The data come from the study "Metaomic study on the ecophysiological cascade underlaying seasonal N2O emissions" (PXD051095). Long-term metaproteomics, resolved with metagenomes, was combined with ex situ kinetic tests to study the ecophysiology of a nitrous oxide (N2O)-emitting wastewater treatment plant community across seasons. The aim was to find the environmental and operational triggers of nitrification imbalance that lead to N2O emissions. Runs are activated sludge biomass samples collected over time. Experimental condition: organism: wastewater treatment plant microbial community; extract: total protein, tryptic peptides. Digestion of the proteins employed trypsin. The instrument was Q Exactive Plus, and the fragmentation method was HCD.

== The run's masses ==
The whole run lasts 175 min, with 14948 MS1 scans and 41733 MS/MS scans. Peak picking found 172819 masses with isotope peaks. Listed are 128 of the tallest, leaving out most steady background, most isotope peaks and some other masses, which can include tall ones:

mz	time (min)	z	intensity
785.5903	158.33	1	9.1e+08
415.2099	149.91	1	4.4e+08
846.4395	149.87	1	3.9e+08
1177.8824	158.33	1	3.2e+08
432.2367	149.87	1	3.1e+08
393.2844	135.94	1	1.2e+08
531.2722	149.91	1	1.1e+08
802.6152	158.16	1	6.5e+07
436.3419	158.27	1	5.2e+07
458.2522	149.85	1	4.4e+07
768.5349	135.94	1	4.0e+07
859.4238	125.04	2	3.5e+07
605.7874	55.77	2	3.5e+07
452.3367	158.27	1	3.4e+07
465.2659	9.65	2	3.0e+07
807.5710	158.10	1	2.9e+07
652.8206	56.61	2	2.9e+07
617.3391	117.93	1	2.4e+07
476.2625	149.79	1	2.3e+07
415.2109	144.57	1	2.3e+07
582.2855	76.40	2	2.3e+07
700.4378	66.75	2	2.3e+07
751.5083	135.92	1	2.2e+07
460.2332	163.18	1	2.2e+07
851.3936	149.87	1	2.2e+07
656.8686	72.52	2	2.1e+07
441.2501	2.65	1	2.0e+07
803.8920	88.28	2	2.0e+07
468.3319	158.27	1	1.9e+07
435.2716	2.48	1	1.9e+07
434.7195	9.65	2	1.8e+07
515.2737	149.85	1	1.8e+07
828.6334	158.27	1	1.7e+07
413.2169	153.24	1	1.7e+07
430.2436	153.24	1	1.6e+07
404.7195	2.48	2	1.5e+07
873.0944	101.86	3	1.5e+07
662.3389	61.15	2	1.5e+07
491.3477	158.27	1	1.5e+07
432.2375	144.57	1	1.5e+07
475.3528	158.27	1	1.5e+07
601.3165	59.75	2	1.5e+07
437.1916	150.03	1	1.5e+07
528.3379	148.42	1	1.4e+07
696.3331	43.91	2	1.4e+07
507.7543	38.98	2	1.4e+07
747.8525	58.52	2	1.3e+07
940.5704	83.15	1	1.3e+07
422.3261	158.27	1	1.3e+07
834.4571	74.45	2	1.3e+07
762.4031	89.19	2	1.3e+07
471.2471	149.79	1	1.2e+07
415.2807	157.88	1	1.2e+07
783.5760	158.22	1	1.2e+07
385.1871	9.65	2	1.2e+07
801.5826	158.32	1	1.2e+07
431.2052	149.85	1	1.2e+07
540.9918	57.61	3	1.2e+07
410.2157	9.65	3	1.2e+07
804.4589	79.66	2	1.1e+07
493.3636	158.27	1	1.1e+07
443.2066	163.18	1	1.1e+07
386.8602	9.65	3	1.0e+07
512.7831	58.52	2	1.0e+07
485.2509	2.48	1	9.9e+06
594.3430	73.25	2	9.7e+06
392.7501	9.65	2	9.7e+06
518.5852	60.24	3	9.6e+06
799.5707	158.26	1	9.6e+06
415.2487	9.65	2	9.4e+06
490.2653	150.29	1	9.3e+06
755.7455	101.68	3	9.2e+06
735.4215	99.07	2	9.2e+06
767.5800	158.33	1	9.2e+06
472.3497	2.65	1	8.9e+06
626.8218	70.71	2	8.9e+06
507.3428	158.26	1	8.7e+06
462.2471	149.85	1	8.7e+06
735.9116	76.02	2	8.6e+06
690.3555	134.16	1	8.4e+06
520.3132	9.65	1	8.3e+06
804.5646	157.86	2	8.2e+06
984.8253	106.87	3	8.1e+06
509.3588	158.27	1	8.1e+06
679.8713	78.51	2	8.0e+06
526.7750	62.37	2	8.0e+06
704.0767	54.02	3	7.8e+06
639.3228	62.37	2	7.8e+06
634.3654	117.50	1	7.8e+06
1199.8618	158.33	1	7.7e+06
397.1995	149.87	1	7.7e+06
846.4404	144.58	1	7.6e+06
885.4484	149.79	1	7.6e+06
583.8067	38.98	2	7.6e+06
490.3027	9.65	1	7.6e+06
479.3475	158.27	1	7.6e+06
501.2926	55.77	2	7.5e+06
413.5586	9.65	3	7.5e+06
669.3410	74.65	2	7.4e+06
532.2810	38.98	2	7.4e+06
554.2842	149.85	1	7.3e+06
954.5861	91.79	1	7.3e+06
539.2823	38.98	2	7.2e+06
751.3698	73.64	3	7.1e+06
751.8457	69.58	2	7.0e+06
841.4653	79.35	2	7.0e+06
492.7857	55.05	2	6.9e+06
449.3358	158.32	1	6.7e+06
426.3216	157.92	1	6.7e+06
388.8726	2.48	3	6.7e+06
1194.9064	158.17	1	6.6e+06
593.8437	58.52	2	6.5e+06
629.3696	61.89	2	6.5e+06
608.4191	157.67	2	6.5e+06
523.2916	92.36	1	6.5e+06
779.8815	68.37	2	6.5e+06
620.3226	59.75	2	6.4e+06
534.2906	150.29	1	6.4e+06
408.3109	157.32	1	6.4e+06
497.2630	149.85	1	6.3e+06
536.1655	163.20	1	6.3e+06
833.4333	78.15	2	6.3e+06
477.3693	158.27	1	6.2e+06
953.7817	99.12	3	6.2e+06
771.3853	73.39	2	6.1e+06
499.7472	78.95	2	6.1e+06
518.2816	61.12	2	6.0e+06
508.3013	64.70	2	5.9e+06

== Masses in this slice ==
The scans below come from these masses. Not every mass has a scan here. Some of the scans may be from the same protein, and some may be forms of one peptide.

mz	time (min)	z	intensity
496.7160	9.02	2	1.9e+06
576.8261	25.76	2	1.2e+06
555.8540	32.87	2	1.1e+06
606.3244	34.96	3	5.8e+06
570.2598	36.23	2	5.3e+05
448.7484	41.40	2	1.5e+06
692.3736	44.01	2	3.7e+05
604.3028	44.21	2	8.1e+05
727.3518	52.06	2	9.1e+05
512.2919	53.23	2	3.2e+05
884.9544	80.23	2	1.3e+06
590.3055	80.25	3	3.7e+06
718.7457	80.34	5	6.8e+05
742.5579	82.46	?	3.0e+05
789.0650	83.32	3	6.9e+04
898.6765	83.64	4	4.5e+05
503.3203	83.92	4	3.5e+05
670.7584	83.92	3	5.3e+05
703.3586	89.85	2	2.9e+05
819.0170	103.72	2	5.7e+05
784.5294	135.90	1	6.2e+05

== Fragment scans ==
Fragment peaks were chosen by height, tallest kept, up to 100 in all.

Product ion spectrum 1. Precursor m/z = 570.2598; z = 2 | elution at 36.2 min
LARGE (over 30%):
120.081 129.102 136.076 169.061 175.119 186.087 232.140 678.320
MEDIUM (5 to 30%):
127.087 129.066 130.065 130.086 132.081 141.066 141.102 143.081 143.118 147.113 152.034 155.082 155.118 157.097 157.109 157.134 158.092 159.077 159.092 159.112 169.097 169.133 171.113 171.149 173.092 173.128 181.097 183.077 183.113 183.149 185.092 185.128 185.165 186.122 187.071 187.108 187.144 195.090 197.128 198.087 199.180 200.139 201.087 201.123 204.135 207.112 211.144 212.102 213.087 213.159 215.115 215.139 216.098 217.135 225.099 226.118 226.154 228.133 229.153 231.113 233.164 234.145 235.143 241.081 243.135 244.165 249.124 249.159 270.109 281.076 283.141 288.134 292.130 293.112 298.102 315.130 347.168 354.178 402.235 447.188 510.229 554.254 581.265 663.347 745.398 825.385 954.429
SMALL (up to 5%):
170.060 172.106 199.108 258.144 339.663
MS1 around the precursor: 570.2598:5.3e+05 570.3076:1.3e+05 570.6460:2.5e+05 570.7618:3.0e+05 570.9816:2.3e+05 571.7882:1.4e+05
Annotated peaks:
175.12	y1+
232.14	y2+
347.17	y3+
510.23	y4+
581.27	y5+
678.32	y6+
339.66	y6++
825.39	y7+
954.43	y8+
186.09	b2+
315.13	b3+
157.11	y1-H2O+
215.12	y2-NH3+
169.06	b2-NH3+
298.10	b3-NH3+
158.09	a2+
141.10	PA-CO internal
169.10	PA internal
447.19	PAYD internal
120.08	immonium F
136.08	immonium Y
ID: GQEFPAYDGR - 99%
Protein: Aldehyde ferredoxin oxidoreductase (E4Q23_13555, A0ABX1TWN7, Candidatus Accumulibacter)

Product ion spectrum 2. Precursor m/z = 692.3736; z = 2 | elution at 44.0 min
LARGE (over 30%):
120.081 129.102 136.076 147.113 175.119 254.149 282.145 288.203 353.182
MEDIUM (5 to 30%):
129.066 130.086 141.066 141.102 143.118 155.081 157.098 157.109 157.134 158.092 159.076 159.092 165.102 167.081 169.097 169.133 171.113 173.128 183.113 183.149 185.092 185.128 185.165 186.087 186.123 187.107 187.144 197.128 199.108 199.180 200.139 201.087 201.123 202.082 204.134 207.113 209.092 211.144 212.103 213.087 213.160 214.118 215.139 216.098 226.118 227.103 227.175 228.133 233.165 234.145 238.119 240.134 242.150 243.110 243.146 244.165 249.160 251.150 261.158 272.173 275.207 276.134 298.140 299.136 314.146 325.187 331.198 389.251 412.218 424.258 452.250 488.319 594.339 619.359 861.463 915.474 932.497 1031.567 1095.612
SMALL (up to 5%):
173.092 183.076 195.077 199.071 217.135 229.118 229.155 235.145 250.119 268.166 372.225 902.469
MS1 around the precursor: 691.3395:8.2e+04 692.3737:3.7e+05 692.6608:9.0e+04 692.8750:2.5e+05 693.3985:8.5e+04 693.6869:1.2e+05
Annotated peaks:
147.11	y1+
275.21	y2+
389.25	y3+
488.32	y4+
619.36	y5+
861.46	y7+
932.50	y8+
1031.57	y9+
183.08	b2+
282.15	b3+
353.18	b4+
452.25	b5+
129.10	y1-H2O+
130.09	y1-NH3+
372.23	y3-NH3+
915.47	y8-NH3+
155.08	a2+
254.15	a3+
325.19	a4+
424.26	a5+
242.15	AVA internal
314.15	ANQ internal
ID: [Gln->pyro-Glu]-QAVAVANQMVNKK - 99%
Protein: Leucine-, isoleucine-, valine-, threonine-, and alanine-binding protein (braC_2, A0A080M2C1, Candidatus Accumulibacter)

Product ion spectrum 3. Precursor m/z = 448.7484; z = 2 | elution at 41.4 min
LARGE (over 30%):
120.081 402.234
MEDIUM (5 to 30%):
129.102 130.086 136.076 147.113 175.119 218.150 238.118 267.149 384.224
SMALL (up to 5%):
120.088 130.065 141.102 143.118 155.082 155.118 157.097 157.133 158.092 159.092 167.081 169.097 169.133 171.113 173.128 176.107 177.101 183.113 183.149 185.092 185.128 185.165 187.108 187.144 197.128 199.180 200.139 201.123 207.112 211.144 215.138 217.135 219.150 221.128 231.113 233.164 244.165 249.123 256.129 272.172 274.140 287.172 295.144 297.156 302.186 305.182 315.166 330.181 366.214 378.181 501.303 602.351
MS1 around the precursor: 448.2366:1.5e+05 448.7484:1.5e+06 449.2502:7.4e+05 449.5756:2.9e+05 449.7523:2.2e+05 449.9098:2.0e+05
Annotated peaks:
147.11	y1+
218.15	y2+
305.18	y3+
402.23	y4+
501.30	y5+
602.35	y6+
295.14	b2+
129.10	y1-H2O+
130.09	y1-NH3+
200.14	y2-H2O+
201.12	y2-NH3+
287.17	y3-H2O+
384.22	y4-H2O+
378.18	b3-H2O+
267.15	a2+
157.10	PS-CO internal
167.08	PS-H2O internal
169.13	VP-CO internal
185.09	PS internal
197.13	VP internal
221.13	FT-CO internal
231.11	FT-H2O internal
238.12	PSA-H2O internal
249.12	FT internal
256.13	PSA internal
120.08	immonium F
ID: FFTVPSAK - 99%
Protein: Cation/acetate symporter ActP (actP_3, A0A080LY00, Candidatus Accumulibacter)

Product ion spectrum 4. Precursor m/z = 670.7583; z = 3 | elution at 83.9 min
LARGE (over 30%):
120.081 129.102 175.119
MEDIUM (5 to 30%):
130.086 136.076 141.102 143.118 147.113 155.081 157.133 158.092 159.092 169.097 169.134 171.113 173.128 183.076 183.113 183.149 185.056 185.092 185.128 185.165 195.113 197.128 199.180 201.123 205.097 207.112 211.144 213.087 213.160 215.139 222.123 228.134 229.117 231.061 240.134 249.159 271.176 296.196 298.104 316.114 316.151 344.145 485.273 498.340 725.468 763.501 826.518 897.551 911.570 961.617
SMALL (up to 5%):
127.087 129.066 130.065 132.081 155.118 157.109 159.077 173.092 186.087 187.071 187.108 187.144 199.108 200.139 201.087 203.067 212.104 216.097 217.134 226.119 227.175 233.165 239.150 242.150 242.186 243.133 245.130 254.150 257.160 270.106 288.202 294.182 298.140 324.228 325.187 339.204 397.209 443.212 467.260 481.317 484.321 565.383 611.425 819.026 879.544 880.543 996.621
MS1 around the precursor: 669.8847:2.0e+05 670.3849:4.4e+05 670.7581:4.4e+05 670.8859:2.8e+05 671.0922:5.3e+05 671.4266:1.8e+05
Annotated peaks:
175.12	y1+
288.20	y2+
484.32	y4+
961.62	y9+
481.32	y9++
763.50	y14++
229.12	b2+
485.27	b4+
157.11	y1-H2O+
158.09	y1-NH3+
271.18	y2-NH3+
819.03	y15-NH3++
339.20	b3-H2O+
467.26	b4-H2O+
201.12	a2+
ID: DLKQPVVLRPLPGLPVIR - 90%
Protein: Succinate dehydrogenase iron-sulfur subunit (ACCUM_3367, A0A5S4EP79, Candidatus Accumulibacter)

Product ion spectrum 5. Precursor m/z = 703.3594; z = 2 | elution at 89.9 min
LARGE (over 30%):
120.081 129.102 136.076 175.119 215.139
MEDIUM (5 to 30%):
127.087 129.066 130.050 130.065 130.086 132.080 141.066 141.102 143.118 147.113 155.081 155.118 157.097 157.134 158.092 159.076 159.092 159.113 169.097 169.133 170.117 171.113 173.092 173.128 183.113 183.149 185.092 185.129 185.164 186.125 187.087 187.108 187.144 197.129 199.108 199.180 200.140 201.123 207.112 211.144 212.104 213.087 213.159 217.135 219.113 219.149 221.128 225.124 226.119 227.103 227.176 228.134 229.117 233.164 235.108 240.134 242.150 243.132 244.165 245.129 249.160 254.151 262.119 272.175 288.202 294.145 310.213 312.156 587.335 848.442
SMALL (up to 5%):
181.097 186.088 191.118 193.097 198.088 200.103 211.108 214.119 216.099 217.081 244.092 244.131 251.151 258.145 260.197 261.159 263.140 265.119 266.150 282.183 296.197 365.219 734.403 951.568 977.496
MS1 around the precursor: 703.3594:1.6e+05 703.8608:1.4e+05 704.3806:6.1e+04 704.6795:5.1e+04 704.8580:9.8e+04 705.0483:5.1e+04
Annotated peaks:
175.12	y1+
288.20	y2+
587.34	y5+
734.40	y6+
848.44	y7+
977.50	y8+
243.13	b2+
158.09	y1-NH3+
225.12	b2-H2O+
312.16	b3-H2O+
215.14	a2+
120.08	immonium F
ID: EISVENFPAMLR - 99%
Protein: GTP cyclohydrolase FolE2 (folE2, A0A5S4ES01, Candidatus Accumulibacter)

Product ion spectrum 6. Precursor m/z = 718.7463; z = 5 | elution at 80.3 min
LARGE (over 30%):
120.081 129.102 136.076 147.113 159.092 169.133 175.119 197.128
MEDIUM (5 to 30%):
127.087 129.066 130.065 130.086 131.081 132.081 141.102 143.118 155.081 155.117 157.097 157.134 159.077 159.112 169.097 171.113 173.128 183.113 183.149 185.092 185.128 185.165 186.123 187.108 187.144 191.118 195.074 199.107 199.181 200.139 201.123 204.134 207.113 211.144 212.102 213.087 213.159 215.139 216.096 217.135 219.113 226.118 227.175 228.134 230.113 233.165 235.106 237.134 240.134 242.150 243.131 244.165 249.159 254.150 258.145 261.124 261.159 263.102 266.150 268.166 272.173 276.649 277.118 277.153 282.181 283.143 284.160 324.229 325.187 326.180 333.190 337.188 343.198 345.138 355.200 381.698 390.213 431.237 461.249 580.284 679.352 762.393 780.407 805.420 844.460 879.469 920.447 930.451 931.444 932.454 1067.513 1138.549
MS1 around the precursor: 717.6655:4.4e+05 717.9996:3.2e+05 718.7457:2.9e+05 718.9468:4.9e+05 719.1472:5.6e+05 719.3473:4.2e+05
Annotated peaks:
147.11	y1+
333.19	y2+
390.21	y3+
461.25	y4+
805.42	y8+
920.45	y9+
1067.51	y10+
1138.55	y11+
186.12	b2+
580.28	b5+
679.35	b6+
780.41	b7+
879.47	b8+
326.18	b9+++
129.10	y1-H2O+
130.09	y1-NH3+
169.10	b2-NH3+
762.39	b7-H2O+
381.70	b7-H2O++
431.24	b8-H2O++
240.13	VSA-H2O internal
242.15	IAG internal
258.15	VSA internal
266.15	PVS-H2O internal
284.16	PVS internal
355.20	PVSA internal
120.08	immonium F
159.09	immonium W
ID: GKEQHVTVPVSAFDEDKFENGHAFDGSSIAGWK - 90%
Protein: a variant or close relative of Glutamine synthetase (ACCUM_2337, A0A5S4EI63, Candidatus Accumulibacter)

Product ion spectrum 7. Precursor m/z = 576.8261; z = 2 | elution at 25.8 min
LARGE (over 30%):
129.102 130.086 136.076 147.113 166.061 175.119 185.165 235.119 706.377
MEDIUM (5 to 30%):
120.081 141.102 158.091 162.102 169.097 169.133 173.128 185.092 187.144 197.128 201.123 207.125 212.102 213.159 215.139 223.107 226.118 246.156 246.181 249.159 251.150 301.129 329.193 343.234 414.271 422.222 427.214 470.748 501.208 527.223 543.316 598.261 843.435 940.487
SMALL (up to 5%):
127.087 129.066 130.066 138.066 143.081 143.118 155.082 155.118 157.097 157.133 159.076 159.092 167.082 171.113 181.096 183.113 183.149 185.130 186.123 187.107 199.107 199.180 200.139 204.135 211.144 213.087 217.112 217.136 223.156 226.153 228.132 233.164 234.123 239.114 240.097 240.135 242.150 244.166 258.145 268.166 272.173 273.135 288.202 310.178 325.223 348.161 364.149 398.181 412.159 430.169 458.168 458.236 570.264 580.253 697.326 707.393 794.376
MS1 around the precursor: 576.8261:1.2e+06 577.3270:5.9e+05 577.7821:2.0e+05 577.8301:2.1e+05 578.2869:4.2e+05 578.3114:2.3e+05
Annotated peaks:
147.11	y1+
246.18	y2+
343.23	y3+
414.27	y4+
543.32	y5+
706.38	y6+
843.44	y7+
422.22	y7++
940.49	y8+
470.75	y8++
213.16	b2+
129.10	y1-H2O+
130.09	y1-NH3+
325.22	y3-H2O+
185.17	a2+
268.17	APV internal
364.15	YEA internal
398.18	PHY internal
412.16	HYE-H2O internal
430.17	HYE internal
501.21	HYEA internal
527.22	PHYE internal
598.26	PHYEA internal
136.08	immonium Y
ID: LVPHYEAPVK - 99%
Protein: Glutamine synthetase (ACCUM_2337, A0A5S4EI63, Candidatus Accumulibacter)

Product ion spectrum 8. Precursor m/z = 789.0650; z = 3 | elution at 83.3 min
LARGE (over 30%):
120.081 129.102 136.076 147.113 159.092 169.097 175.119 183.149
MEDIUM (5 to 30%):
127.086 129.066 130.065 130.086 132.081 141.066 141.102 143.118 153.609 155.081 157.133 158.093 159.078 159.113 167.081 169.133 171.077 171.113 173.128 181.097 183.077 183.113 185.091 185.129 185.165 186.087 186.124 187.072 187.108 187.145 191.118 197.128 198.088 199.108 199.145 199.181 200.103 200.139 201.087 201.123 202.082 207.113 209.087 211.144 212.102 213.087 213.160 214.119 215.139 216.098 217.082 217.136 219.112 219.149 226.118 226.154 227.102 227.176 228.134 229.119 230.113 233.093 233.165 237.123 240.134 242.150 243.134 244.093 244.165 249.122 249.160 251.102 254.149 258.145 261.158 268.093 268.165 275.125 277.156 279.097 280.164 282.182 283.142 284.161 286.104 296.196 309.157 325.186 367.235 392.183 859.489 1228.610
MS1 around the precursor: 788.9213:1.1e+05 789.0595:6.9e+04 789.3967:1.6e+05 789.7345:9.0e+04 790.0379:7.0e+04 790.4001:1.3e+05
Annotated peaks: -
ID: no confident match

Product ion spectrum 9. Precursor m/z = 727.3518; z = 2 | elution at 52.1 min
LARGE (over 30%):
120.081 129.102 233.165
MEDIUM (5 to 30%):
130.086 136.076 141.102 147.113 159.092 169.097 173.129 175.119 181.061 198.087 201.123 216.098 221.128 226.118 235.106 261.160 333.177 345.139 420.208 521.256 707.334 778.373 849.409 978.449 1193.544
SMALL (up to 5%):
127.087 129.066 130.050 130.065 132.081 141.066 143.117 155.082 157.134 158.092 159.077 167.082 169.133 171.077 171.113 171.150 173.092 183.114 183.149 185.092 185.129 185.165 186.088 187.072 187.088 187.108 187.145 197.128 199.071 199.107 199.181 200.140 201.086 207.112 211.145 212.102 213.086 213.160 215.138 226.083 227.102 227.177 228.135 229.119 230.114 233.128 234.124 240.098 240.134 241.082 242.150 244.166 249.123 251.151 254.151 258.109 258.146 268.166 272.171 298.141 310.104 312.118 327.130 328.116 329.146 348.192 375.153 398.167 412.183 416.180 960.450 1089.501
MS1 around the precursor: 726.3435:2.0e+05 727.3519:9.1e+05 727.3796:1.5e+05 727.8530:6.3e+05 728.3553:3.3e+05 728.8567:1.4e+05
Annotated peaks:
147.11	y1+
333.18	y3+
420.21	y4+
521.26	y5+
707.33	y6+
778.37	y7+
849.41	y8+
978.45	y9+
1193.54	y11+
261.16	b2+
348.19	b3+
129.10	y1-H2O+
130.09	y1-NH3+
258.15	y2-H2O+
960.45	y9-H2O+
233.17	a2+
159.08	GE-CO internal
173.09	EA-CO internal
187.07	GE internal
198.09	SQ-H2O internal
201.09	EA internal
207.11	FS-CO internal
216.10	SQ internal
230.11	QE-CO internal
235.11	FS internal
240.10	QE-H2O internal
258.11	QE internal
327.13	SQE-H2O internal
329.15	QEA internal
345.14	SQE internal
375.15	TSGE internal
416.18	SQEA internal
120.08	immonium F
159.09	immonium W
ID: IFSQEAAWTSGEK - 99%
Protein: Glutamine synthetase (ACCUM_2337, A0A5S4EI63, Candidatus Accumulibacter)

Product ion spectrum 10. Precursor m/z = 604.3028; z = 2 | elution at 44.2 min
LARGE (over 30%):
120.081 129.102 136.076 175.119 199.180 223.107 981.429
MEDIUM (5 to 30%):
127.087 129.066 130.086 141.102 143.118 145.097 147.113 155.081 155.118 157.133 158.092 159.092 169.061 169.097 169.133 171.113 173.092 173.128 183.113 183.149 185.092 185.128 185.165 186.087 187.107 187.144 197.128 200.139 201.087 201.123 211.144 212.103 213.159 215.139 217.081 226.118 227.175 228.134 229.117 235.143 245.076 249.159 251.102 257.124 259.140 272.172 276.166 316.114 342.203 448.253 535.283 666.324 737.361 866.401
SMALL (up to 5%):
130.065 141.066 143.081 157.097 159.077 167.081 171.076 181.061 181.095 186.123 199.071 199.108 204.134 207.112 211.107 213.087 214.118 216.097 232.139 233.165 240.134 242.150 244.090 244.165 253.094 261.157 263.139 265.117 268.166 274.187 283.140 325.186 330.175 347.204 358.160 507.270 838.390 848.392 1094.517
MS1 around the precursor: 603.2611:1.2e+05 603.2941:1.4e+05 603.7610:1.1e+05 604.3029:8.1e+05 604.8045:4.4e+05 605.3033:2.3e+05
Annotated peaks:
175.12	y1+
276.17	y2+
347.20	y3+
448.25	y4+
535.28	y5+
666.32	y6+
737.36	y7+
866.40	y8+
981.43	y9+
1094.52	y10+
227.18	b2+
342.20	b3+
158.09	y1-NH3+
259.14	y2-NH3+
330.18	y3-NH3+
848.39	y8-H2O+
199.18	a2+
316.11	DEA internal
358.16	LDE internal
ID: LLDEAMSTATR - 99%
Protein: Enoyl-CoA hydratase (E4Q23_09340, A0ABX1TUQ8, Candidatus Accumulibacter)

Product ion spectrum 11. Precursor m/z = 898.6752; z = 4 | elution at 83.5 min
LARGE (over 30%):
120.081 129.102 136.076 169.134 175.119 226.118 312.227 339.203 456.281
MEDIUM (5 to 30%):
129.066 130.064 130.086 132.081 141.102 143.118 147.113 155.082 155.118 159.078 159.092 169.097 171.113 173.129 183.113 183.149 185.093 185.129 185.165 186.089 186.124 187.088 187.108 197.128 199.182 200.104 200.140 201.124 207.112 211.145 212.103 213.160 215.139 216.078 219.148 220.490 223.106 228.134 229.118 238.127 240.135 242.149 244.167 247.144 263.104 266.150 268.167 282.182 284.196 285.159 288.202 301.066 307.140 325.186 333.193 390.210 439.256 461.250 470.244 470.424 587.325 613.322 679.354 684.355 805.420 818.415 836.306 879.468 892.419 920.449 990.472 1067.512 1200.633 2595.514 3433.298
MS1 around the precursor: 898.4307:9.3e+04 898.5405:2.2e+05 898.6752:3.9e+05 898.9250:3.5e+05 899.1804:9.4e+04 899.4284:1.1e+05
Annotated peaks:
147.11	y1+
333.19	y2+
390.21	y3+
461.25	y4+
805.42	y8+
920.45	y9+
1067.51	y10+
186.12	b2+
679.35	b6+
879.47	b8+
129.10	y1-H2O+
130.09	y1-NH3+
169.10	b2-NH3+
120.08	immonium F
159.09	immonium W
ID: GKEQHVTVPVSAFDEDKFEN[Deamidated]GHAFDGSSIAGWK as its M+1 isotope - 85%
Protein: a variant or close relative of Glutamine synthetase (ACCUM_2337, A0A5S4EI63, Candidatus Accumulibacter)

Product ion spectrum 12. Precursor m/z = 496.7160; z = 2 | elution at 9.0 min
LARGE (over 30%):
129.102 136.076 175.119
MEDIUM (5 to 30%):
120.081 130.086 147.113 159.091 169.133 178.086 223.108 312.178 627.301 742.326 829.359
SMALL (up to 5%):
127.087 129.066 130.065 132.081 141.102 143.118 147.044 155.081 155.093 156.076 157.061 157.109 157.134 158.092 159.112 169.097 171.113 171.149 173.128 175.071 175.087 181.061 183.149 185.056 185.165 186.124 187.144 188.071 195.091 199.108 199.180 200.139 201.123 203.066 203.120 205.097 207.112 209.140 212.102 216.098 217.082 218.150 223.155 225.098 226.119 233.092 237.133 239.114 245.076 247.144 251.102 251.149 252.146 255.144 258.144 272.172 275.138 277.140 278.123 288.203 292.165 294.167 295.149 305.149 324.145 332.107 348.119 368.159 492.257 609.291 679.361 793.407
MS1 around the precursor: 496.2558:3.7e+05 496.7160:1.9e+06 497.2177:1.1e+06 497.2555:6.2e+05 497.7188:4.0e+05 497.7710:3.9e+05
Annotated peaks:
175.12	y1+
312.18	y2+
627.30	y4+
742.33	y5+
829.36	y6+
251.10	b2+
157.11	y1-H2O+
158.09	y1-NH3+
294.17	y2-H2O+
295.15	y2-NH3+
609.29	y4-H2O+
305.15	y4-H2O++
233.09	b2-H2O+
348.12	b3-H2O+
223.11	a2+
175.07	SD-CO internal
185.06	SD-H2O internal
203.07	SD internal
217.08	DE-CO internal
245.08	DE internal
324.15	WH internal
332.11	SDE internal
136.08	immonium Y
159.09	immonium W
ID: YSDEWHR - 95%
Protein: Cbb3-type cytochrome c oxidase subunit II (ACCUM_2928, A0A080M009, Candidatus Accumulibacter)

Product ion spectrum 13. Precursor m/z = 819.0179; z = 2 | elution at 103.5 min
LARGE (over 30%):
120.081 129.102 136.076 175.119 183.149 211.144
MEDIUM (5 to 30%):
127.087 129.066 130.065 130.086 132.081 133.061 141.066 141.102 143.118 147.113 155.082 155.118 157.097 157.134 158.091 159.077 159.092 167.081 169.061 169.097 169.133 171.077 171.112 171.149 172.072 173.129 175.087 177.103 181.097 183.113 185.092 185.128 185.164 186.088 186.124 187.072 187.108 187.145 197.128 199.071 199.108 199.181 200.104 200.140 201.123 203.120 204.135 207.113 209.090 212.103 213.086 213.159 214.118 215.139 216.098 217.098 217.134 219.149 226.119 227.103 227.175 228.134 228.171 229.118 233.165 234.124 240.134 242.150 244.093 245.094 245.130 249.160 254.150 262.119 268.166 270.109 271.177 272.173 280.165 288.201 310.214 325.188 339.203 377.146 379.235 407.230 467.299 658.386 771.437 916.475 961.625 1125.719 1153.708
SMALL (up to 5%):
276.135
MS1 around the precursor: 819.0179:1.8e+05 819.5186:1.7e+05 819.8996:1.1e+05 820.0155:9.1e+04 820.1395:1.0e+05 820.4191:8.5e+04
Relative to scan 4, this peptide measures about 373.23 Da lighter. Recurring here: scan 4's y1+, y2+ and y9+.
Annotated peaks:
175.12	y1+
288.20	y2+
961.63	y9+
209.09	b2+
407.23	b4+
1153.71	b11+
158.09	y1-NH3+
271.18	y2-NH3+
467.30	y4-NH3+
181.10	a2+
280.17	a3+
379.24	a4+
1125.72	a11+
ID: [Gln->pyro-Glu]-QPVVLRPLPGLPVIR - 90%
Protein: Succinate dehydrogenase iron-sulfur subunit (ACCUM_3367, A0A5S4EP79, Candidatus Accumulibacter)

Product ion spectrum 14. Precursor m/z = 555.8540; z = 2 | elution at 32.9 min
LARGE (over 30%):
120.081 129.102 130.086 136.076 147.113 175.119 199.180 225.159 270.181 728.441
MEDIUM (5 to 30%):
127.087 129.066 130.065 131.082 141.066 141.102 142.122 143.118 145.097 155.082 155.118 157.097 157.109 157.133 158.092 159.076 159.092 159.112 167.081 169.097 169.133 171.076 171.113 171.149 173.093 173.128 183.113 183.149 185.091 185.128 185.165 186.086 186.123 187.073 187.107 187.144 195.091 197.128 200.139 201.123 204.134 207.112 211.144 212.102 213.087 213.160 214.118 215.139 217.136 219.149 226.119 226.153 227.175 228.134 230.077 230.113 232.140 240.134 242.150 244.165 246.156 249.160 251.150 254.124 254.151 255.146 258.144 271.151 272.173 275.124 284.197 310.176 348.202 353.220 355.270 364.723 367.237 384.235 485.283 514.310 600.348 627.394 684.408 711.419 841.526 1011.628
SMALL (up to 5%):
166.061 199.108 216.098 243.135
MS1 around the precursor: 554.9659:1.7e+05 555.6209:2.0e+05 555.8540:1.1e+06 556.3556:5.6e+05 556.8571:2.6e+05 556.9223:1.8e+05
Annotated peaks:
147.11	y1+
244.17	y2+
514.31	y4+
627.39	y5+
728.44	y6+
364.72	y6++
841.53	y7+
1011.63	y9+
157.10	b2+
270.18	b3+
130.09	y1-NH3+
226.15	y2-H2O+
711.42	y6-NH3+
129.10	a2+
284.20	GLI internal
384.24	LNR internal
485.28	TLNR internal
ID: VGLITLNRPK - 99%
Protein: Enoyl-CoA hydratase (E4Q23_09340, A0ABX1TUQ8, Candidatus Accumulibacter)

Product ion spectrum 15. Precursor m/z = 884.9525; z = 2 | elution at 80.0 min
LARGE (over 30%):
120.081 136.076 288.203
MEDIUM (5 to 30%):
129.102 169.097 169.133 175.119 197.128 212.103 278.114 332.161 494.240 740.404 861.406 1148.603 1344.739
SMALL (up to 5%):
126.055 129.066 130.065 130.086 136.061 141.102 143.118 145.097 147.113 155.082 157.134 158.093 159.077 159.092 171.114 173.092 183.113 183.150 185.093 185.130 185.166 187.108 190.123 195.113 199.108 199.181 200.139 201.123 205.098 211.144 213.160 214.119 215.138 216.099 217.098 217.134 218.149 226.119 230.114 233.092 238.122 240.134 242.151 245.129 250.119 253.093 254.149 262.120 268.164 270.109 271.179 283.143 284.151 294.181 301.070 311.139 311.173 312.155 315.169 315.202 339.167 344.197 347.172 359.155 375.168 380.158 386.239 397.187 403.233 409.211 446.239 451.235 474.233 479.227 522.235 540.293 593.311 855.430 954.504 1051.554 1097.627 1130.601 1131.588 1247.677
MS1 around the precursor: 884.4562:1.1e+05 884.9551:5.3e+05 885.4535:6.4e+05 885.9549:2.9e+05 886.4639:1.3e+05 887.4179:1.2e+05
Annotated peaks:
175.12	y1+
288.20	y2+
403.23	y3+
540.29	y4+
740.40	y6+
855.43	y7+
954.50	y8+
1051.55	y9+
1148.60	y10+
1247.68	y11+
1344.74	y12+
278.11	b3+
522.24	b5+
158.09	y1-NH3+
271.18	y2-NH3+
1130.60	y10-H2O+
1131.59	y10-NH3+
250.12	a3+
494.24	a5+
169.13	PV-CO internal
183.11	SL-H2O internal
195.11	PP internal
197.13	PV internal
201.12	SL internal
217.13	FP-CO internal
245.13	FP internal
253.09	HD internal
283.14	YF-CO internal
294.18	PVP internal
311.14	YF internal
312.16	PVD internal
344.20	FPV internal
409.21	PPVD internal
120.08	immonium F
136.08	immonium Y
ID: GGYFPVPPVDSLHDIR - 99%
Protein: Glutamine synthetase (ACCUM_2337, A0A5S4EI63, Candidatus Accumulibacter)

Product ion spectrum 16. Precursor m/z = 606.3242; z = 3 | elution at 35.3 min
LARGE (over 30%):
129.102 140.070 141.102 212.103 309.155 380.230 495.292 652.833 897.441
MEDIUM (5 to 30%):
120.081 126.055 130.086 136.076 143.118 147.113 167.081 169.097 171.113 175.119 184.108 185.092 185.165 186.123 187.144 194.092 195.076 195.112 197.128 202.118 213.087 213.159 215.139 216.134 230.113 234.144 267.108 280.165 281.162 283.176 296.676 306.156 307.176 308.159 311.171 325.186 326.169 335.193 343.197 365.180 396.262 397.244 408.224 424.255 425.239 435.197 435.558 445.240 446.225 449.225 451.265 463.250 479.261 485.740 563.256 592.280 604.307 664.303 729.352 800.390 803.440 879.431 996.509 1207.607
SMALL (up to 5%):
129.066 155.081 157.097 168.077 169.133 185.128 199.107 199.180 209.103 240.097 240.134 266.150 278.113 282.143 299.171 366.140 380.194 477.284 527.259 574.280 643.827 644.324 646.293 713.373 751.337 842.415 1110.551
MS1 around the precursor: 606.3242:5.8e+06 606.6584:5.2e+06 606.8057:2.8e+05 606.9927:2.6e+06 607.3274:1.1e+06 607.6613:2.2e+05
Annotated peaks:
175.12	y1+
266.15	y5++
803.44	y15++
212.10	b2+
311.17	b3+
424.26	b4+
729.35	b7+
800.39	b8+
643.83	b12++
194.09	b2-H2O+
195.08	b2-NH3+
184.11	a2+
283.18	a3+
396.26	a4+
644.32	b12++ iso1
ID: NPVLM[Oxidation]ASAMRKAVEAGR - 65% or NPVLMASAM[Oxidation]RKAVEAGR - 20%
Too few site-determining ions to place the modification firmly.
Protein: Thiazole synthase (thiG, A0A285BUZ2, Nitrosomonas ureae)

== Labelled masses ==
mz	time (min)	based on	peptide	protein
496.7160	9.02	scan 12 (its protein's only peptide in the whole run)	YSDEWHR	Cbb3-type cytochrome c oxidase subunit II (A0A080M009) (rests on one peptide)
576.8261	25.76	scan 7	LVPHYEAPVK	Glutamine synthetase (A0A5S4EI63)
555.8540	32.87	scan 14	VGLITLNRPK	Enoyl-CoA hydratase (A0ABX1TUQ8)
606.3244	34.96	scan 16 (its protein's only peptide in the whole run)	NPVLM[Oxidation]ASAMRKAVEAGR (site uncertain)	thiG (rests on one peptide)
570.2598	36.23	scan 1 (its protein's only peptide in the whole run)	GQEFPAYDGR	Aldehyde ferredoxin oxidoreductase (A0ABX1TWN7) (rests on one peptide)
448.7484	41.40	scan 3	FFTVPSAK	Cation/acetate symporter ActP (A0A080LY00)
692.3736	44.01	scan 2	[Gln->pyro-Glu]-QAVAVANQMVNKK	Leucine-, isoleucine-, valine-, threonine-, and alanine-binding protein (A0A080M2C1)
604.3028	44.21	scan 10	LLDEAMSTATR	Enoyl-CoA hydratase (A0ABX1TUQ8)
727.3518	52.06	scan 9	IFSQEAAWTSGEK	Glutamine synthetase (A0A5S4EI63)
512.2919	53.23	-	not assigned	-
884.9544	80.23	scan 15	GGYFPVPPVDSLHDIR	Glutamine synthetase (A0A5S4EI63)
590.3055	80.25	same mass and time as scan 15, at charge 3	GGYFPVPPVDSLHDIR	Glutamine synthetase (A0A5S4EI63)
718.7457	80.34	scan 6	GKEQHVTVPVSAFDEDKFENGHAFDGSSIAGWK	a variant or close relative of Glutamine synthetase (A0A5S4EI63)
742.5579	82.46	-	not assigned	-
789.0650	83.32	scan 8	not assigned	-
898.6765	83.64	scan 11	GKEQHVTVPVSAFDEDKFEN[Deamidated]GHAFDGSSIAGWK as its M+1 isotope	a variant or close relative of Glutamine synthetase (A0A5S4EI63)
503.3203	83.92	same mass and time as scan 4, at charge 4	DLKQPVVLRPLPGLPVIR	Succinate dehydrogenase iron-sulfur subunit (A0A5S4EP79)
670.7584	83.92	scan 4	DLKQPVVLRPLPGLPVIR	Succinate dehydrogenase iron-sulfur subunit (A0A5S4EP79)
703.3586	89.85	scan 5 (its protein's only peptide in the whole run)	EISVENFPAMLR	folE2 (rests on one peptide)
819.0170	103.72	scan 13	[Gln->pyro-Glu]-QPVVLRPLPGLPVIR	Succinate dehydrogenase iron-sulfur subunit (A0A5S4EP79)
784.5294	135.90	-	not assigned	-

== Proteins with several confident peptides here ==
- Scans 4 and 13: 2 peptides of Succinate dehydrogenase iron-sulfur subunit (ACCUM_3367, A0A5S4EP79, Candidatus Accumulibacter). These scans cover residues 93-110 of its 246 residues.
- Scans 6, 7, 9, 11 and 15: 4 peptides of Glutamine synthetase (ACCUM_2337, A0A5S4EI63, Candidatus Accumulibacter) or of its close relatives.
- Scans 10 and 14: 2 peptides of Enoyl-CoA hydratase (E4Q23_09340, A0ABX1TUQ8, Candidatus Accumulibacter). These scans cover residues 14-23 and 186-196 of its 251 residues.